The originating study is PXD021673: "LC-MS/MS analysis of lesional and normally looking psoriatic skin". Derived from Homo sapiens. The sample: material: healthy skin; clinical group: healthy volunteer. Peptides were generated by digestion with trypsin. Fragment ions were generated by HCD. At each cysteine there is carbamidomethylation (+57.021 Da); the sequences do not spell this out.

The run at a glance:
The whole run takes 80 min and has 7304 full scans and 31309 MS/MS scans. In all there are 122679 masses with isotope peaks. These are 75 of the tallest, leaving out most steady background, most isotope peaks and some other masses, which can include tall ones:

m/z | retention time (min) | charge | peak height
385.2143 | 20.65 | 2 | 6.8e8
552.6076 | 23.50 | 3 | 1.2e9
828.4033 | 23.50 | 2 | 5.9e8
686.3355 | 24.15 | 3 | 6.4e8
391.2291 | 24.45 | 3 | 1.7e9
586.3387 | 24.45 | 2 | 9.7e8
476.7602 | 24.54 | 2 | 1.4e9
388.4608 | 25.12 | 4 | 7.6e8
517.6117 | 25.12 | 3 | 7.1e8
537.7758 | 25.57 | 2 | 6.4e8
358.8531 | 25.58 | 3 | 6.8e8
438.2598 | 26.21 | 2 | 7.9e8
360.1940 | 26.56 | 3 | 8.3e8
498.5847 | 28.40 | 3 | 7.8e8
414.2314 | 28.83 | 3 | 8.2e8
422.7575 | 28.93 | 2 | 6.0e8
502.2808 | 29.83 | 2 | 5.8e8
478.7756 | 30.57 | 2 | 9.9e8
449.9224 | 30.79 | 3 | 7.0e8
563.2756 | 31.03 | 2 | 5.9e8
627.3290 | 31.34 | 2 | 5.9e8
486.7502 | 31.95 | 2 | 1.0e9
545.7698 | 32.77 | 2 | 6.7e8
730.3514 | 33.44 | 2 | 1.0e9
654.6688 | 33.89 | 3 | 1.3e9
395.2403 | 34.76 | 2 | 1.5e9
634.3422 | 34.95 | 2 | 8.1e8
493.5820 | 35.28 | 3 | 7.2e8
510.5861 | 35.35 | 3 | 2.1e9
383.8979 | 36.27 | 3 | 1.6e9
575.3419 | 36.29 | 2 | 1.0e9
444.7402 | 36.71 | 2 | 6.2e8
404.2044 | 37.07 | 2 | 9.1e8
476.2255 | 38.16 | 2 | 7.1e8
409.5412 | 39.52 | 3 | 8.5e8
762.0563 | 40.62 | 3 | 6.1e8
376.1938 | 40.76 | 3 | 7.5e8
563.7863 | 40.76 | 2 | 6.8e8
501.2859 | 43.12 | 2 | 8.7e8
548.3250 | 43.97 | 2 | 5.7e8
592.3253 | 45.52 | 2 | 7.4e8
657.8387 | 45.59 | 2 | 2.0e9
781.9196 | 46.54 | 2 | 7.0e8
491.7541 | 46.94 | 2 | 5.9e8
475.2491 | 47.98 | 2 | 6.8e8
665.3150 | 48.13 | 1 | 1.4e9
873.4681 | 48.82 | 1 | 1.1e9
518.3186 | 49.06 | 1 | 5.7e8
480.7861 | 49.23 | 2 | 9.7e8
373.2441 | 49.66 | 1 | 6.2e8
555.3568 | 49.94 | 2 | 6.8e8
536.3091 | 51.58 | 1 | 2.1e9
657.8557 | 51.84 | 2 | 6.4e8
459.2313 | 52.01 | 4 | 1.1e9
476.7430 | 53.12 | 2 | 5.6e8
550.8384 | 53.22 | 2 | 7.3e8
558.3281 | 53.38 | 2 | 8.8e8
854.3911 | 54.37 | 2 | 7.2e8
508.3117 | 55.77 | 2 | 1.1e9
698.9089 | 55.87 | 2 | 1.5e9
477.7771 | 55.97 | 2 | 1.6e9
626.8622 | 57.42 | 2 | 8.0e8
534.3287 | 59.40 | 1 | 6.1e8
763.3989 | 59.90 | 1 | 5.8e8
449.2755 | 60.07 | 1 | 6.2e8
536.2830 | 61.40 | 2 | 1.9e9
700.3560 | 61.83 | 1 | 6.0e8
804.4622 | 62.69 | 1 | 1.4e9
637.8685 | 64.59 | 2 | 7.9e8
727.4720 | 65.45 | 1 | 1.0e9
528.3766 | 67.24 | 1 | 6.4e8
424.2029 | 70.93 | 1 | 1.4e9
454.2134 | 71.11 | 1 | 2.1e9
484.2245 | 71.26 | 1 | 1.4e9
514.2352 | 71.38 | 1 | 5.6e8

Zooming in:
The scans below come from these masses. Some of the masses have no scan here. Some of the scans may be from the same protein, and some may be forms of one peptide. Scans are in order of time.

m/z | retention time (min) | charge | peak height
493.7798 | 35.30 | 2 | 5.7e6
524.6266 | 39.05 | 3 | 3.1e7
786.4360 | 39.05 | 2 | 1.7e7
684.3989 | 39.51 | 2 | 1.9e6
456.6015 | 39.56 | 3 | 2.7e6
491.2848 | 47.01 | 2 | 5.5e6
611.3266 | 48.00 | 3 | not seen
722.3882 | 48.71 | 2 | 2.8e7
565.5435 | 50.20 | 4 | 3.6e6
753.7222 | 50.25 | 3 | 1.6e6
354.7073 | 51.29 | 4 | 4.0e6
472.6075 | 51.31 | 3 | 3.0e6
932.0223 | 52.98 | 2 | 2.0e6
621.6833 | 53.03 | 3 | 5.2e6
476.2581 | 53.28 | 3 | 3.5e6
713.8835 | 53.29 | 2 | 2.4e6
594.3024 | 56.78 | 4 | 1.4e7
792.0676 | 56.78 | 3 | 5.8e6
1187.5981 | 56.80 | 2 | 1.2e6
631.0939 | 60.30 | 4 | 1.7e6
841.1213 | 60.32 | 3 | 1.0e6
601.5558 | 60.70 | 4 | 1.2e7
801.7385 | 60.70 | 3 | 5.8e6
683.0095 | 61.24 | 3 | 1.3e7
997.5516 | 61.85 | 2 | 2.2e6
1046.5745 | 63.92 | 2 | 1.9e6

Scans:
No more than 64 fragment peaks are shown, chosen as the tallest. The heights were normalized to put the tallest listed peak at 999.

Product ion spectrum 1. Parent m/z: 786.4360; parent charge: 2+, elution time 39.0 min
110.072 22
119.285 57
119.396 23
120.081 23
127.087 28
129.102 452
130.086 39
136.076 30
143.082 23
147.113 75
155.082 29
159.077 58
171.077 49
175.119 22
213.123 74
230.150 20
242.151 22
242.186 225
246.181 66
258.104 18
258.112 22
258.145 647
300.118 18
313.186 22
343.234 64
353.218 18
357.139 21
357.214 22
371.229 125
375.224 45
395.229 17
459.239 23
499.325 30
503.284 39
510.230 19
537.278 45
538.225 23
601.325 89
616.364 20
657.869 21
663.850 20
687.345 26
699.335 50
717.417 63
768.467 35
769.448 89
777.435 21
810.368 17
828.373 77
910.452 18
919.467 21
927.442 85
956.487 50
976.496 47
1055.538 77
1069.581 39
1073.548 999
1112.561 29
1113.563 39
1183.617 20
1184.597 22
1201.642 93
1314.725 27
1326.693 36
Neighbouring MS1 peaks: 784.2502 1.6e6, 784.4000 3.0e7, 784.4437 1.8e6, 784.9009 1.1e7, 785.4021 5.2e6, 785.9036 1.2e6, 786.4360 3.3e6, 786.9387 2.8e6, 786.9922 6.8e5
Likeliest peptide: TGVLKPGSDTLQEVK
ID confidence: near certain
Fragment ions: 1073.548 y10 | 258.145 b3 | 129.102 y1-H2O | 242.186 int(LK) | 371.229 b4 | 1201.642 y11 | 601.325 y11++ | 1055.538 y10-H2O | 147.113 y1 | 246.181 y2 | 343.234 a4 | 717.417 y6 | 159.077 b2 | 976.496 y9 | 375.224 y3 | 537.278 y10++ | 130.086 y1-NH3 | 1069.581 b11 | 503.284 y4 | 1326.693 b13 | 499.325 b5 | 155.082 int(PG) | 127.087 int(PG-CO) | 1314.725 y12 | 242.151 int(LQ) | 357.214 y3-H2O | 777.435 parent-H2O++ | 919.467 y8 | 657.869 y12++ | 357.139 int(PGSD) | 663.850 b13++ | 616.364 y5 | 230.150 a3 | 353.218 b4-H2O

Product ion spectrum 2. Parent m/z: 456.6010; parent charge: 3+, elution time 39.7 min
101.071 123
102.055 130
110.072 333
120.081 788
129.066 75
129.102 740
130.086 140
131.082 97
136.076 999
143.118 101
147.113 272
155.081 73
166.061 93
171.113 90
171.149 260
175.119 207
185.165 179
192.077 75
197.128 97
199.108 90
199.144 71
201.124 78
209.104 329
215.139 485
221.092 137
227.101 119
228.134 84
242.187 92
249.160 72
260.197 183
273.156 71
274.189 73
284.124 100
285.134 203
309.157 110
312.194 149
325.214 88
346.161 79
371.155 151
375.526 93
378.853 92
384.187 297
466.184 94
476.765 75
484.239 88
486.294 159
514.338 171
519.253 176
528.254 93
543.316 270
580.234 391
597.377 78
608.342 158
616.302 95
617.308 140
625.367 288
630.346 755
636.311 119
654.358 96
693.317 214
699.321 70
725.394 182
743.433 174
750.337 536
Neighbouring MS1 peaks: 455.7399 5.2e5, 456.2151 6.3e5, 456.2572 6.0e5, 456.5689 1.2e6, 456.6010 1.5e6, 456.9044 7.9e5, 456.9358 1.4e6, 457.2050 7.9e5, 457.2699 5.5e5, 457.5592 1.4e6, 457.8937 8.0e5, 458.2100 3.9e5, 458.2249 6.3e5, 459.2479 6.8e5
Likeliest peptide: KLPTGQISGPEIK
ID confidence: near certain
Fragment ions: 630.346 y6 | 129.102 y1-H2O | 384.187 int(PTGQ) | 625.367 b6 | 147.113 y1 | 543.316 y5 | 260.197 y2 | 743.433 y7 | 486.294 y4 | 608.342 b6-NH3 | 371.155 int(SGPE) | 312.194 int(LPT) | 130.086 y1-NH3 | 102.055 E immonium | 101.071 Q immonium | 284.124 int(GPE) | 242.187 b2 | 597.377 a6 | 249.160 b5++

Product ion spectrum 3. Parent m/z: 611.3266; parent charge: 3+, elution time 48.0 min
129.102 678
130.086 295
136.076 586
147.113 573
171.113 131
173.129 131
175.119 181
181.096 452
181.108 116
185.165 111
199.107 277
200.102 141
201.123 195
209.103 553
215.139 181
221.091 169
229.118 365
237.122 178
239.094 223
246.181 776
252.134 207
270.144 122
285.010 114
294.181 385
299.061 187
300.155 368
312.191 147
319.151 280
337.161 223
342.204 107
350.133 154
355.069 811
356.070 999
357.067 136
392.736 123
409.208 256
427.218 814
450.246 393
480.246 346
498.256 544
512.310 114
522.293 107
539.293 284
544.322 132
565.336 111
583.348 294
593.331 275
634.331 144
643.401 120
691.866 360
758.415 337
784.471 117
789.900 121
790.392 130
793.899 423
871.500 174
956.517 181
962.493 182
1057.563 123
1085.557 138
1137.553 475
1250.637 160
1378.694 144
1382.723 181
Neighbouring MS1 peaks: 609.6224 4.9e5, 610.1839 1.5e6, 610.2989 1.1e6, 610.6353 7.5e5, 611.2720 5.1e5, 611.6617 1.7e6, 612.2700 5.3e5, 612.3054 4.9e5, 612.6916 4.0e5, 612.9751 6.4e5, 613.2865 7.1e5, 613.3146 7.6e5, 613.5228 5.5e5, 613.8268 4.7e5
Likeliest peptide: HAQLPSLEGDLRGPDVK
ID confidence: near certain
Fragment ions: 427.218 int(PSLE) | 246.181 y2 | 129.102 y1-H2O | 147.113 y1 | 209.103 b2 | 498.256 y5-NH3 | 793.899 b15++ | 450.246 b4 | 300.155 int(LEG) | 691.866 y13++ | 130.086 y1-NH3 | 319.151 b3-H2O | 337.161 b3 | 1382.723 y13 | 956.517 y9 | 634.331 b6 | 1085.557 y10 | 392.736 y7++ | 784.471 y7 | 181.108 y3++

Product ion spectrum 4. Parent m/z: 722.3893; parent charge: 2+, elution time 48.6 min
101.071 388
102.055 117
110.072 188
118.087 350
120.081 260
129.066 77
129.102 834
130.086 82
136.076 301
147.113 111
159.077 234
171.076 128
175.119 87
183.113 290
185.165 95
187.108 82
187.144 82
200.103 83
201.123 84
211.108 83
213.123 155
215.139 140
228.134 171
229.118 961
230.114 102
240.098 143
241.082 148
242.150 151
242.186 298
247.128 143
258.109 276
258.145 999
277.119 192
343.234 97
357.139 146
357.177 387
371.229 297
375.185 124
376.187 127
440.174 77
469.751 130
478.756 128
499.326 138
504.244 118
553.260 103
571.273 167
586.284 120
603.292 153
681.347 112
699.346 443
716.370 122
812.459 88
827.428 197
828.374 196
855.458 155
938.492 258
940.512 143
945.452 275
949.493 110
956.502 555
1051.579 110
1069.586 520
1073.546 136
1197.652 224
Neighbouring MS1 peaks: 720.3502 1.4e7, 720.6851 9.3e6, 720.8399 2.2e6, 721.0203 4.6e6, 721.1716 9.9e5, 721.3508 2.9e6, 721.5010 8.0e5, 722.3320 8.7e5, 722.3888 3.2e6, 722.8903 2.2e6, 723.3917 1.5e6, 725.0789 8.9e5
Against scan 1, the neutral mass is about 128.09 Da lighter. Recurring here: scan 1's b2, b3, b4, b5 and b11. Moved by the same mass: scan 1's y2 to 118.087 (y1 here), y3 to 247.128 (y2 here), y4 to 375.185 (y3 here), y10 to 945.452 (y9 here), y11 to 1073.546 (y10 here).
Likeliest peptide: TGVLKPGSDTLQEV
ID confidence: near certain
Fragment ions: 258.145 b3 | 229.118 y2-H2O | 956.502 b10 | 1069.586 b11 | 101.071 Q immonium | 357.177 y3-H2O | 118.087 y1 | 242.186 int(LK) | 371.229 b4 | 258.109 int(QE) | 945.452 y9 | 938.492 b10-H2O | 159.077 b2 | 1197.652 b12 | 571.273 int(PGSDTL) | 855.458 b9 | 242.150 int(LQ) | 357.139 int(PGSD) | 240.098 int(QE-H2O) | 247.128 y2 | 215.139 int(TL) | 499.326 b5 | 1073.546 y10 | 469.751 b10-H2O++ | 478.756 b10++ | 375.185 y3 | 102.055 E immonium | 1051.579 b11-H2O | 230.114 int(QE-CO) | 343.234 a4 | 187.144 int(TL-CO)

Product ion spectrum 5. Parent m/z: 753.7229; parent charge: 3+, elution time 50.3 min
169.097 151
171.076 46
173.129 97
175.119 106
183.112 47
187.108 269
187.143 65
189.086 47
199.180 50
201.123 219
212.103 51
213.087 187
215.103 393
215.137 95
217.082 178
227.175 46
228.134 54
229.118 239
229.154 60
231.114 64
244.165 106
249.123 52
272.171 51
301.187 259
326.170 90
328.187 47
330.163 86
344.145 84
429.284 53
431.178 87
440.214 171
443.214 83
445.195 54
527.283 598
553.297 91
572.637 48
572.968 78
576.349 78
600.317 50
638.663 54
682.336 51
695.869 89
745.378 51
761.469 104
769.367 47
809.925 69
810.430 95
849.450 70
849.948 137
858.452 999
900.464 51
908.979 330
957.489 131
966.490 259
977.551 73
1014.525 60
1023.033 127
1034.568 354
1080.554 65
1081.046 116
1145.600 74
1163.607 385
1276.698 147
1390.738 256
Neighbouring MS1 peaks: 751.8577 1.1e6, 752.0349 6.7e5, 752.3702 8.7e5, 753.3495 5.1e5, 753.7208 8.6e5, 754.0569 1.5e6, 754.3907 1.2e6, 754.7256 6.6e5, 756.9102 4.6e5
Likeliest peptide: VDIDTPDINIEGSEGKFKGPK
ID confidence: near certain
Fragment ions: 858.452 y16++ | 215.103 b2 | 1163.607 y11 | 1034.568 y10 | 908.979 y17++ | 187.108 a2 | 301.187 y3 | 966.490 y18++ | 1390.738 y13 | 229.118 int(DI) | 201.123 int(DI-CO) | 213.087 int(PD) | 217.082 int(DT) | 440.214 int(PDIN) | 1276.698 y12 | 849.948 y16-NH3++ | 957.489 y18-H2O++ | 1023.033 y19++ | 1081.046 y20++ 13C | 244.165 y2 | 761.469 y7 | 810.430 y15++ 13C | 553.297 int(PDINI) | 326.170 int(PDI) | 695.869 y13++ | 344.145 int(DID) | 443.214 b4 | 576.349 y5 | 1145.600 y11-H2O | 977.551 y9 | 849.450 y16-H2O++ | 809.925 y15++ | 1080.554 y20++ | 1014.525 y19-NH3++ | 445.195 int(DIDT) | 228.134 int(IN) | 429.284 y4 | 900.464 y17-NH3++ | 328.187 b3 | 189.086 int(DT-CO)

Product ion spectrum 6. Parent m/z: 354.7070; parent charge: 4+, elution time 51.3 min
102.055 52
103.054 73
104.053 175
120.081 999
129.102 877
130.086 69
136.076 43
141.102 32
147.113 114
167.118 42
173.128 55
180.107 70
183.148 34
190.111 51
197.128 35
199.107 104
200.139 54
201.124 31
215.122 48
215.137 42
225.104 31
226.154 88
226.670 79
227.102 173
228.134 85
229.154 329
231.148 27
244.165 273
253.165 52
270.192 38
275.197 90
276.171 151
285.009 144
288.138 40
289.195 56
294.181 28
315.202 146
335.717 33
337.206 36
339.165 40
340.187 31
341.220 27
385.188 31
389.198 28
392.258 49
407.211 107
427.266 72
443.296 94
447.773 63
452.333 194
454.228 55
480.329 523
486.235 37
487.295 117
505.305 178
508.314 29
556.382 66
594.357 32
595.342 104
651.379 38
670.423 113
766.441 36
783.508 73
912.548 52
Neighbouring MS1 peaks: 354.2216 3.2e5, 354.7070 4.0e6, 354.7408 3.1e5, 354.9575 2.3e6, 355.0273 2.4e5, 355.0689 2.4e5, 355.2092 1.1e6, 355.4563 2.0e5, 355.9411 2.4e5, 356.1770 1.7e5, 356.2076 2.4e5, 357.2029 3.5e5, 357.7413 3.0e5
Likeliest peptide: FKMPEINIKAPK
ID confidence: near certain
Fragment ions: 120.081 F immonium | 129.102 y1-H2O | 244.165 y2 | 505.305 y9++ | 104.053 M immonium | 276.171 b2 | 315.202 y3 | 147.113 y1 | 670.423 y6 | 407.211 b3 | 443.296 y4 | 226.154 y2-H2O | 783.508 y7 | 427.266 int(NIKA) | 130.086 y1-NH3 | 556.382 y5 | 447.773 y8-H2O++ | 454.228 int(PEIN) | 102.055 E immonium | 912.548 y8 | 392.258 y7++ | 486.235 int(KMPE) | 337.206 y9+++ | 335.717 y6++ | 340.187 int(PEI) | 389.198 b3-H2O | 341.220 int(INI)

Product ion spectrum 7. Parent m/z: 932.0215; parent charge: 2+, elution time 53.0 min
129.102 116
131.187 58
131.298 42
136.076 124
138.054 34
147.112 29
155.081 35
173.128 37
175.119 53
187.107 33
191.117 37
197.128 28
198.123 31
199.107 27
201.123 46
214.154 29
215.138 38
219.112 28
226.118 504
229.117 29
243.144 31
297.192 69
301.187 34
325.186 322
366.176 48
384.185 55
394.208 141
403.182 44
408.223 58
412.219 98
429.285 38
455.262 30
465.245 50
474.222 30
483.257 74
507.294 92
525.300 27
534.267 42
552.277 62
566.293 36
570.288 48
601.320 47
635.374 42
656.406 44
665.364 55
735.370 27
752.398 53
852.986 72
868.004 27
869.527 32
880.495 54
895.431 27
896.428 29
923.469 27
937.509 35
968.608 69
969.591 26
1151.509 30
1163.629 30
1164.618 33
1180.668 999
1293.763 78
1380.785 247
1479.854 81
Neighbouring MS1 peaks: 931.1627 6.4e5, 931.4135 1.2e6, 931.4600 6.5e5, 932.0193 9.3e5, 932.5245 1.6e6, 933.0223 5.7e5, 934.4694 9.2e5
Likeliest peptide: SAPQVSIPDVNVNLKGPK
ID confidence: near certain
Fragment ions: 1180.668 y11 | 226.118 int(PQ) | 325.186 int(PQV) | 1380.785 y13 | 129.102 y1-H2O | 412.219 int(PQVS) | 1479.854 y14 | 1293.763 y12 | 483.257 b5 | 852.986 y16++ | 968.608 y9 | 552.277 b6-H2O | 665.364 b7-H2O | 384.185 b4 | 465.245 b5-H2O | 366.176 b4-H2O | 570.288 b6 | 201.123 int(SI) | 656.406 y6 | 429.285 y4 | 173.128 int(SI-CO) | 155.081 int(GP) | 301.187 y3 | 187.107 int(VS) | 869.527 y8 | 198.123 int(PQ-CO) | 455.262 a5 | 1163.629 y11-NH3 | 147.112 y1 | 525.300 int(PQVSI)

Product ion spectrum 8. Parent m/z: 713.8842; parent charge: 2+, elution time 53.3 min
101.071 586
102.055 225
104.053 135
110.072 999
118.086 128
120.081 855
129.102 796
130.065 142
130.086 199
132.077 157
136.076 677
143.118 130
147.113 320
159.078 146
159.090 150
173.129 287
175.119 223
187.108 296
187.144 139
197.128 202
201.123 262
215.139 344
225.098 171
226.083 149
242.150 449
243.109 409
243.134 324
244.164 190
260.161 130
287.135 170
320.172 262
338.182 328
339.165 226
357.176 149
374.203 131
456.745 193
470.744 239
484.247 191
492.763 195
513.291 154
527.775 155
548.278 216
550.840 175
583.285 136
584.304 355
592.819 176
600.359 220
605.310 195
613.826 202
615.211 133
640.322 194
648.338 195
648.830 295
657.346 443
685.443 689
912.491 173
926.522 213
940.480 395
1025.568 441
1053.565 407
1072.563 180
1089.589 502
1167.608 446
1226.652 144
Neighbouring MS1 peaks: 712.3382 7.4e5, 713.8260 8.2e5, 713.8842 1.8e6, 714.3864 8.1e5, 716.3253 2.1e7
Likeliest peptide: ISHYRPWINQI
ID confidence: near certain
Fragment ions: 110.072 H immonium | 136.076 Y immonium | 101.071 Q immonium | 1089.589 y8 | 242.150 y2-H2O | 1167.608 b9 | 657.346 b5 | 1025.568 a8 | 243.109 int(NQ) | 1053.565 b8 | 940.480 b7 | 584.304 b9++ | 338.182 b3 | 243.134 y2-NH3 | 648.830 y10-NH3++ | 173.129 a2 | 201.123 b2 | 320.172 b3-H2O | 470.744 b7++ | 926.522 y7 | 613.826 y9++ | 648.338 b10++ | 605.310 y9-NH3++ | 640.322 b5-NH3 | 1072.563 y8-NH3 | 912.491 a7 | 225.098 int(SH) | 159.090 W immonium | 357.176 y3-NH3 | 1226.652 y9 | 374.203 y3 | 260.161 y2

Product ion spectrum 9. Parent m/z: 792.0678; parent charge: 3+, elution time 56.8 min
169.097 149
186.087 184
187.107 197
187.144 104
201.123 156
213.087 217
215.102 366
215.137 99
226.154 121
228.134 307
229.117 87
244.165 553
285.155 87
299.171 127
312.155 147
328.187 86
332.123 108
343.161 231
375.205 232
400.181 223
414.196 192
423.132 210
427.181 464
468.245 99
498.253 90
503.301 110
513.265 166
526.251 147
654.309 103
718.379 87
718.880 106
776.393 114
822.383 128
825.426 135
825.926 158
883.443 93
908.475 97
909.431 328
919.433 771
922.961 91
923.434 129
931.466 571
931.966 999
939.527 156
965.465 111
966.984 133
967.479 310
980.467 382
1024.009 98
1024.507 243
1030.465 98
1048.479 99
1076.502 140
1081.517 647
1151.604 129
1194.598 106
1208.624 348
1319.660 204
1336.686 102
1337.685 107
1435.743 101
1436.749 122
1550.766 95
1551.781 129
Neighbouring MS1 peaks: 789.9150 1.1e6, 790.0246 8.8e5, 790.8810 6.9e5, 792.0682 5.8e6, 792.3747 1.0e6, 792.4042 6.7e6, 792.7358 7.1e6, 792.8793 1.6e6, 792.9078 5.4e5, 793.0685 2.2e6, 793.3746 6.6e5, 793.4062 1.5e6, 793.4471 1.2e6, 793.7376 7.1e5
Likeliest peptide: VDINAPDVDVQGPDWHLKMPK
ID confidence: near certain
Fragment ions: 931.966 y16++ 13C | 931.466 y16++ | 244.165 y2 | 427.181 int(PDVD) | 215.102 b2 | 1208.624 y10 | 375.205 y3 | 343.161 int(DIN) | 400.181 int(DVQG) | 1319.660 y11-NH3 | 187.107 a2 | 414.196 int(DINA) | 513.265 b5 | 825.926 y14++ 13C | 939.527 y7 | 312.155 int(PDV) | 526.251 int(PDVDV) | 825.426 y14++ | 966.984 y17++ | 1151.604 y9 | 1551.781 y13 13C | 299.171 int(INA) | 1436.749 y12 13C | 226.154 y2-H2O | 503.301 y4 | 1337.685 y11 13C | 718.880 y12++ 13C | 654.309 int(PDVDVQ) | 1336.686 y11 | 1435.743 y12 | 1024.009 y18++ | 1550.766 y13 | 922.961 y16-NH3++ | 285.155 int(VQG) | 718.379 y12++ | 328.187 b3

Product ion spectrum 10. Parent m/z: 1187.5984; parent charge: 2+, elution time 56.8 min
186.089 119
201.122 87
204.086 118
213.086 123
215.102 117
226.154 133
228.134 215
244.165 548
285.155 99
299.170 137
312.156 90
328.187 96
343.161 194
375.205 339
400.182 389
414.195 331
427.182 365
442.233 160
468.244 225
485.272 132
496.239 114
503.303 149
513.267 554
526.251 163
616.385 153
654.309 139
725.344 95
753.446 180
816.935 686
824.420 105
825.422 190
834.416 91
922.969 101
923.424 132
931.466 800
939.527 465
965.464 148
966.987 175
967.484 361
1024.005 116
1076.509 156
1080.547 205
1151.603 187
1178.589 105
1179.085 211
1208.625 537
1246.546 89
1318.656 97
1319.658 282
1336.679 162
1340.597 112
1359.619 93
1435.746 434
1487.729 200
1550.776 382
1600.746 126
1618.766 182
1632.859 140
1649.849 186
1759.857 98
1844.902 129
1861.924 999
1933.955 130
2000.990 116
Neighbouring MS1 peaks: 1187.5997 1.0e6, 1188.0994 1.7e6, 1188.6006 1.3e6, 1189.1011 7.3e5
Same neutral mass as scan 9, at another charge and at about the same time. The peaks in common include scan 9's y10, y11, y12, y13, y14++, y16++, y17++ and y18++.
Likeliest peptide: VDINAPDVDVQGPDWHLKMPK
ID confidence: near certain
Fragment ions: 1861.924 y16 | 931.466 y16++ | 513.267 b5 | 244.165 y2 | 1208.625 y10 | 939.527 y7 | 1435.746 y12 | 400.182 int(DVQG) | 1550.776 y13 | 427.182 int(PDVD) | 967.484 y17++ 13C | 375.205 y3 | 414.195 int(DINA) | 1319.658 y11-NH3 | 228.134 int(IN) | 1179.085 parent-NH3++ | 1080.547 y19++ | 343.161 int(DIN) | 825.422 y14++ | 1151.603 y9 | 1649.849 y14 | 753.446 y6 | 966.987 y17++ | 526.251 int(PDVDV) | 1336.679 y11 | 442.233 b4 | 616.385 y5 | 503.303 y4 | 654.309 int(PDVDVQ) | 299.170 int(INA) | 226.154 y2-H2O | 485.272 a5 | 1844.902 y16-NH3 | 213.086 int(PD) | 186.089 int(NA) | 215.102 b2 | 1024.005 y18++ | 496.239 b5-NH3 | 1178.589 parent-H2O++ | 824.420 b8 | 285.155 int(VQG) | 1318.656 y11-H2O | 328.187 b3 | 725.344 b7 | 312.156 int(PDV)

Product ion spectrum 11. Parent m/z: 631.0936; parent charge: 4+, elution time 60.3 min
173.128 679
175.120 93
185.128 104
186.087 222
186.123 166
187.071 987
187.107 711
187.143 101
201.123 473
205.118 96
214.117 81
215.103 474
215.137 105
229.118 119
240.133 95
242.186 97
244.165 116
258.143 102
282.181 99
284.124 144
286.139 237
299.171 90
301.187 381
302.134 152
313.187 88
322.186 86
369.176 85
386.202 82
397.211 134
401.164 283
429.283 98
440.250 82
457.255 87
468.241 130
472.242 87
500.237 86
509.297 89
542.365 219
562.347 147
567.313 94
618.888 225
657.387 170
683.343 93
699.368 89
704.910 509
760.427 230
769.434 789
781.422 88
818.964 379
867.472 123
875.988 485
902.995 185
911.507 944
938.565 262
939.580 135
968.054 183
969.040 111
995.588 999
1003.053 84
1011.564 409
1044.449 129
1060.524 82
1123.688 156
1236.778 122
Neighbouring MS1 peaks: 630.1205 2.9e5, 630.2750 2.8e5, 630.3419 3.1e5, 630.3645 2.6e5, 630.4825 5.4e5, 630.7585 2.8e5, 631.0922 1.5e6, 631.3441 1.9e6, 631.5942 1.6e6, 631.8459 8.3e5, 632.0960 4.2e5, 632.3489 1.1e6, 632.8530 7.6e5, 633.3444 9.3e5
Likeliest peptide: GEVDVSLANVEGDLKGPALDIKGPK
ID confidence: near certain
Fragment ions: 995.588 y10 | 187.071 b2 | 911.507 y18++ | 769.434 y15++ | 187.107 int(VS) | 173.128 int(SL-CO) | 704.910 y14++ | 875.988 y17++ | 215.103 int(VD) | 201.123 int(SL) | 1011.564 y20++ | 301.187 y3 | 818.964 y16++ | 401.164 b4 | 938.565 y9 | 286.139 b3 | 760.427 y15-H2O++ | 618.888 y12++ | 186.087 int(AN) | 542.365 y5 | 902.995 y18-NH3++ | 968.054 y19++ | 657.387 y6 | 186.123 int(KG) | 1123.688 y11 | 302.134 int(DVS) | 562.347 y11++ | 284.124 int(DVS-H2O) | 397.211 int(PALD) | 867.472 y17-NH3++ | 1236.778 y12 | 229.118 int(EV) | 244.165 y2 | 185.128 int(LA) | 258.143 a3 | 282.181 int(PAL) | 429.283 y4 | 242.186 int(LK) | 299.171 int(LAN) | 472.242 a5 | 500.237 b5 | 1003.053 y20-NH3++ | 386.202 int(SLAN) | 214.117 int(NV)

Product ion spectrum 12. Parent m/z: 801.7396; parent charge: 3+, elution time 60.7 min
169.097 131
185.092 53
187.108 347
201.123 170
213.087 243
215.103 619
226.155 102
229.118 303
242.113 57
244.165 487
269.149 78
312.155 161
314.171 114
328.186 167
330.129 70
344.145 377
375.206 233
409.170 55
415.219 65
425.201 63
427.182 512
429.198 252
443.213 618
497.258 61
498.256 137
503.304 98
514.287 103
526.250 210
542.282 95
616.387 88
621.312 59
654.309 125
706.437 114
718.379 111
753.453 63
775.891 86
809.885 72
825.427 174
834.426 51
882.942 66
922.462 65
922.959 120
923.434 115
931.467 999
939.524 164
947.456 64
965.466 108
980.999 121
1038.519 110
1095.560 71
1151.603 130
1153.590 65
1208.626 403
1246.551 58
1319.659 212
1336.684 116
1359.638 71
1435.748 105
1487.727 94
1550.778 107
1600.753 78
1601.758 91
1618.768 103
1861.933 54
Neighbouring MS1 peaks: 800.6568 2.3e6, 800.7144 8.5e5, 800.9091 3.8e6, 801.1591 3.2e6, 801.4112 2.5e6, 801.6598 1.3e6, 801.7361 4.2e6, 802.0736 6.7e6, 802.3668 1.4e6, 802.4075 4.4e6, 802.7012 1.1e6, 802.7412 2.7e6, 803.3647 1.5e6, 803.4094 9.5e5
Likeliest peptide: VDIDVPDVDVQGPDWHLKMPK
ID confidence: near certain
Fragment ions: 931.467 y16++ | 215.103 b2 | 443.213 b4 | 427.182 int(DVPD) | 244.165 y2 | 1208.626 y10 | 344.145 int(DID) | 187.108 a2 | 229.118 int(DI) | 429.198 int(DVDV) | 213.087 int(PD) | 375.206 y3 | 1319.659 y11-NH3 | 526.250 int(PDVDV) | 825.427 y14++ | 201.123 int(DI-CO) | 328.186 b3 | 939.524 y7 | 312.155 int(DVP) | 1151.603 y9 | 654.309 int(PDVDVQ) | 980.999 y17++ | 922.959 y16-NH3++ | 1336.684 y11 | 314.171 int(VDV) | 718.379 y12++ | 1038.519 y18++ | 1550.778 y13 | 1435.748 y12 | 514.287 a5 | 226.155 y2-H2O | 503.304 y4 | 542.282 b5 | 616.387 y5 | 775.891 y13++ | 330.129 int(DVD) | 882.942 y15++ | 922.462 y16-H2O++ | 415.219 a4 | 425.201 b4-H2O | 1861.933 y16 | 185.092 int(PD-CO)

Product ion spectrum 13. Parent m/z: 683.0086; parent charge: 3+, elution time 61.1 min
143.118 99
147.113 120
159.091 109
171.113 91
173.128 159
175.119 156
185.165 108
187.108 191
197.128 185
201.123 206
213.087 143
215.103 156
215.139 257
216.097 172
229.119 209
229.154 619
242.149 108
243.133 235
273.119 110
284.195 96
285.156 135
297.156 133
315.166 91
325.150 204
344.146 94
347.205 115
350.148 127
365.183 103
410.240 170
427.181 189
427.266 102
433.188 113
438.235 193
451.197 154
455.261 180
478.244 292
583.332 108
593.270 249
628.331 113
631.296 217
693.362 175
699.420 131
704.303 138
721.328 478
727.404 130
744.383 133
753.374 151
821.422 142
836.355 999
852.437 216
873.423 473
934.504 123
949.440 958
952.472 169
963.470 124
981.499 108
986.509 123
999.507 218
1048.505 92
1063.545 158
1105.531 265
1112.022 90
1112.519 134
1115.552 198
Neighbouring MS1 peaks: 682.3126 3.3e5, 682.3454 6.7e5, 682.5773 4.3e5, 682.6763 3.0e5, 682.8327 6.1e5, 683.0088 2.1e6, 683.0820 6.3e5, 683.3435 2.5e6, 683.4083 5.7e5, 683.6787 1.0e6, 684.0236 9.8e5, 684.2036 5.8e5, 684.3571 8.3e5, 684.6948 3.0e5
Likeliest peptide: LSLQDAVSQGVIDQDMATR
ID confidence: very likely
Fragment ions: 836.355 y7 | 949.440 y8 | 721.328 y6 | 478.244 y4 | 1105.531 y10 | 593.270 y5 | 999.507 b10 | 201.123 b2 | 173.128 a2 | 175.119 y1 | 704.303 y6-NH3 | 285.156 int(QGV) | 297.156 int(VSQ-H2O) | 727.404 b7 | 347.205 y3 | 628.331 b6 | 273.119 int(SQG) | 981.499 b10-H2O | 1048.505 y9 | 315.166 int(VSQ)

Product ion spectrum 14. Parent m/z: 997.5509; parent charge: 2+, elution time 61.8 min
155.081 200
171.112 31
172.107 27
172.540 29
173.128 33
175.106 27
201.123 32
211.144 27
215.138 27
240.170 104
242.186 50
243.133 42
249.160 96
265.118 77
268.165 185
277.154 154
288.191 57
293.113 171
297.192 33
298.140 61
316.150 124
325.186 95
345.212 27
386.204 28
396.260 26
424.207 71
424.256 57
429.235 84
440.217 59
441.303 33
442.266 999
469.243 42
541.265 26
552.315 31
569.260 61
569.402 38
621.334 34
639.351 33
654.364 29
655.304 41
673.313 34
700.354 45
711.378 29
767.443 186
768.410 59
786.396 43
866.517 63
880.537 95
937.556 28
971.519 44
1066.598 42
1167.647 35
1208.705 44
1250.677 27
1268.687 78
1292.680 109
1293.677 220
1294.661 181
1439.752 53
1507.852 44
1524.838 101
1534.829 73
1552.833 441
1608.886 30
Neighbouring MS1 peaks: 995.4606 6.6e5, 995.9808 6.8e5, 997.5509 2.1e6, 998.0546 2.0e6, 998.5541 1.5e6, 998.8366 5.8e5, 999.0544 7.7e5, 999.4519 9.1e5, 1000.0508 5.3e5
Likeliest peptide: GSLGATGEIKGPTVGGGLPGIGV
ID confidence: near certain
Fragment ions: 442.266 y5 | 1552.833 b18 | 155.081 int(GP) | 268.165 int(GLP) | 1524.838 a18 | 325.186 int(GGLP) | 1268.687 b14 | 1534.829 b18-H2O | 768.410 b18-NH3++ | 288.191 y3 | 1439.752 b17 | 242.186 int(IK) | 1507.852 y17 | 1208.705 y14 | 971.519 b11 | 786.396 b9 | 243.133 int(EI) | 469.243 b6-H2O | 655.304 b8-H2O | 673.313 b8 | 173.128 int(SL-CO) | 201.123 int(SL) | 171.112 int(LG) | 1608.886 y18 | 711.378 b17-H2O++ | 386.204 b5 | 211.144 int(LP) | 175.106 y2 | 1250.677 b14-H2O | 215.138 int(EI-CO) | 345.212 y4 | 396.260 int(IKGP)

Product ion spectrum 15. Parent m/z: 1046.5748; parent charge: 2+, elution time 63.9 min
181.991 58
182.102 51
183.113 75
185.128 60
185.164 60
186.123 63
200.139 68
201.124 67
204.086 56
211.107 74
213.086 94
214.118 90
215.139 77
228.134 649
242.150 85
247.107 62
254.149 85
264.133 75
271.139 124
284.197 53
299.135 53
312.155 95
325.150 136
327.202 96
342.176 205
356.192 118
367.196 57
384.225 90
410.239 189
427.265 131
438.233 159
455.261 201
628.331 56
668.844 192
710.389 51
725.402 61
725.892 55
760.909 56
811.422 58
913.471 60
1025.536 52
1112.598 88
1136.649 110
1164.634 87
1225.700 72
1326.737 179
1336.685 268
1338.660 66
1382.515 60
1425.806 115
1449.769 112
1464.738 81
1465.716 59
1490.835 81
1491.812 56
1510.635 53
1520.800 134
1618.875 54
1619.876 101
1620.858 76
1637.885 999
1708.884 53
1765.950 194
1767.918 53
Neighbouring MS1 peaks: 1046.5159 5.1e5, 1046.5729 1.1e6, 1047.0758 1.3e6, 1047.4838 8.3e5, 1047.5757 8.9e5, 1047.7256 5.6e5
Likeliest peptide: LNVGAPDVTLRGPSLQGDLAV
ID confidence: near certain
Fragment ions: 1637.885 y16 | 228.134 b2 | 342.176 int(NVGA) | 455.261 b5 | 1765.950 y18 | 1326.737 y13 | 438.233 b5-NH3 | 427.265 a5 | 271.139 int(NVG) | 1425.806 y14 | 1136.649 b11 | 1619.876 y16-H2O | 327.202 b3 | 312.155 int(PDV) | 213.086 int(PD) | 384.225 b4 | 214.118 int(NV) | 1112.598 y11 | 242.150 int(LQ) | 1490.835 b15 | 215.139 int(TL) | 1620.858 y16-NH3 | 183.113 int(VT-H2O) | 211.107 b2-NH3 | 1225.700 y12 | 200.139 a2 | 201.124 int(VT) | 186.123 int(NV-CO) | 185.128 int(LA) | 367.196 b4-NH3 | 1618.875 b16 | 284.197 y3-H2O

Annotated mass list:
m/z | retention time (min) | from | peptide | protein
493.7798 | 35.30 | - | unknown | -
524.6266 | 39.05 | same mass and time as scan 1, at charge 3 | TGVLKPGSDTLQEVK | CMA1
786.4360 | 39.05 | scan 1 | TGVLKPGSDTLQEVK | CMA1
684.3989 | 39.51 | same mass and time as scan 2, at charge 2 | KLPTGQISGPEIK | AHNAK
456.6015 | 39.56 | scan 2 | KLPTGQISGPEIK | AHNAK
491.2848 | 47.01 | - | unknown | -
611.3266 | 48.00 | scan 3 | HAQLPSLEGDLRGPDVK | AHNAK
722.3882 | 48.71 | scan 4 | TGVLKPGSDTLQEV | CMA1
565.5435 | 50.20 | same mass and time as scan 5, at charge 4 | VDIDTPDINIEGSEGKFKGPK | AHNAK
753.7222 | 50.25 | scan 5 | VDIDTPDINIEGSEGKFKGPK | AHNAK
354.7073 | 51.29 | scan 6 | FKMPEINIKAPK | AHNAK
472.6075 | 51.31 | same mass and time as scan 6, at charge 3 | FKMPEINIKAPK | AHNAK
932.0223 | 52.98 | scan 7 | SAPQVSIPDVNVNLKGPK | AHNAK
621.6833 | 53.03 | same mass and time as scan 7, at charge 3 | SAPQVSIPDVNVNLKGPK | AHNAK
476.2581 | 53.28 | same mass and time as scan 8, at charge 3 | ISHYRPWINQI | CMA1
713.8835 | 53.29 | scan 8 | ISHYRPWINQI | CMA1
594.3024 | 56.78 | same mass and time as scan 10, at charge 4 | VDINAPDVDVQGPDWHLKMPK | AHNAK
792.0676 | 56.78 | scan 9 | VDINAPDVDVQGPDWHLKMPK | AHNAK
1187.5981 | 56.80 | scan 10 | VDINAPDVDVQGPDWHLKMPK | AHNAK
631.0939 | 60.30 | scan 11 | GEVDVSLANVEGDLKGPALDIKGPK | AHNAK
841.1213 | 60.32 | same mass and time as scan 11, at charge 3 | GEVDVSLANVEGDLKGPALDIKGPK | AHNAK
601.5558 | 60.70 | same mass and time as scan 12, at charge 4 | VDIDVPDVDVQGPDWHLKMPK | AHNAK
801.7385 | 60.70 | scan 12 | VDIDVPDVDVQGPDWHLKMPK | AHNAK
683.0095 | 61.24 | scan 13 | LSLQDAVSQGVIDQDMATR | DSP
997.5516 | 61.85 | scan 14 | GSLGATGEIKGPTVGGGLPGIGV | AHNAK
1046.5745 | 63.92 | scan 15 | LNVGAPDVTLRGPSLQGDLAV | AHNAK

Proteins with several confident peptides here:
- Scans 1, 4 and 8: 3 peptides of Chymase (CMA1, P23946). These scans cover residues 152-166 and 233-243 of its 247 residues.
- Scans 2, 3, 5, 6, 7, 9, 10, 11, 12, 14 and 15: 10 peptides of Neuroblast differentiation-associated protein AHNAK (AHNAK, Q09666). These scans cover residues 3132-3152, 3235-3259, 3712-3732, 4170-4190, 4837-4848, 5190-5207, 5256-5272, 5356-5376, 5463-5485 and 5512-5524 of its 5890 residues.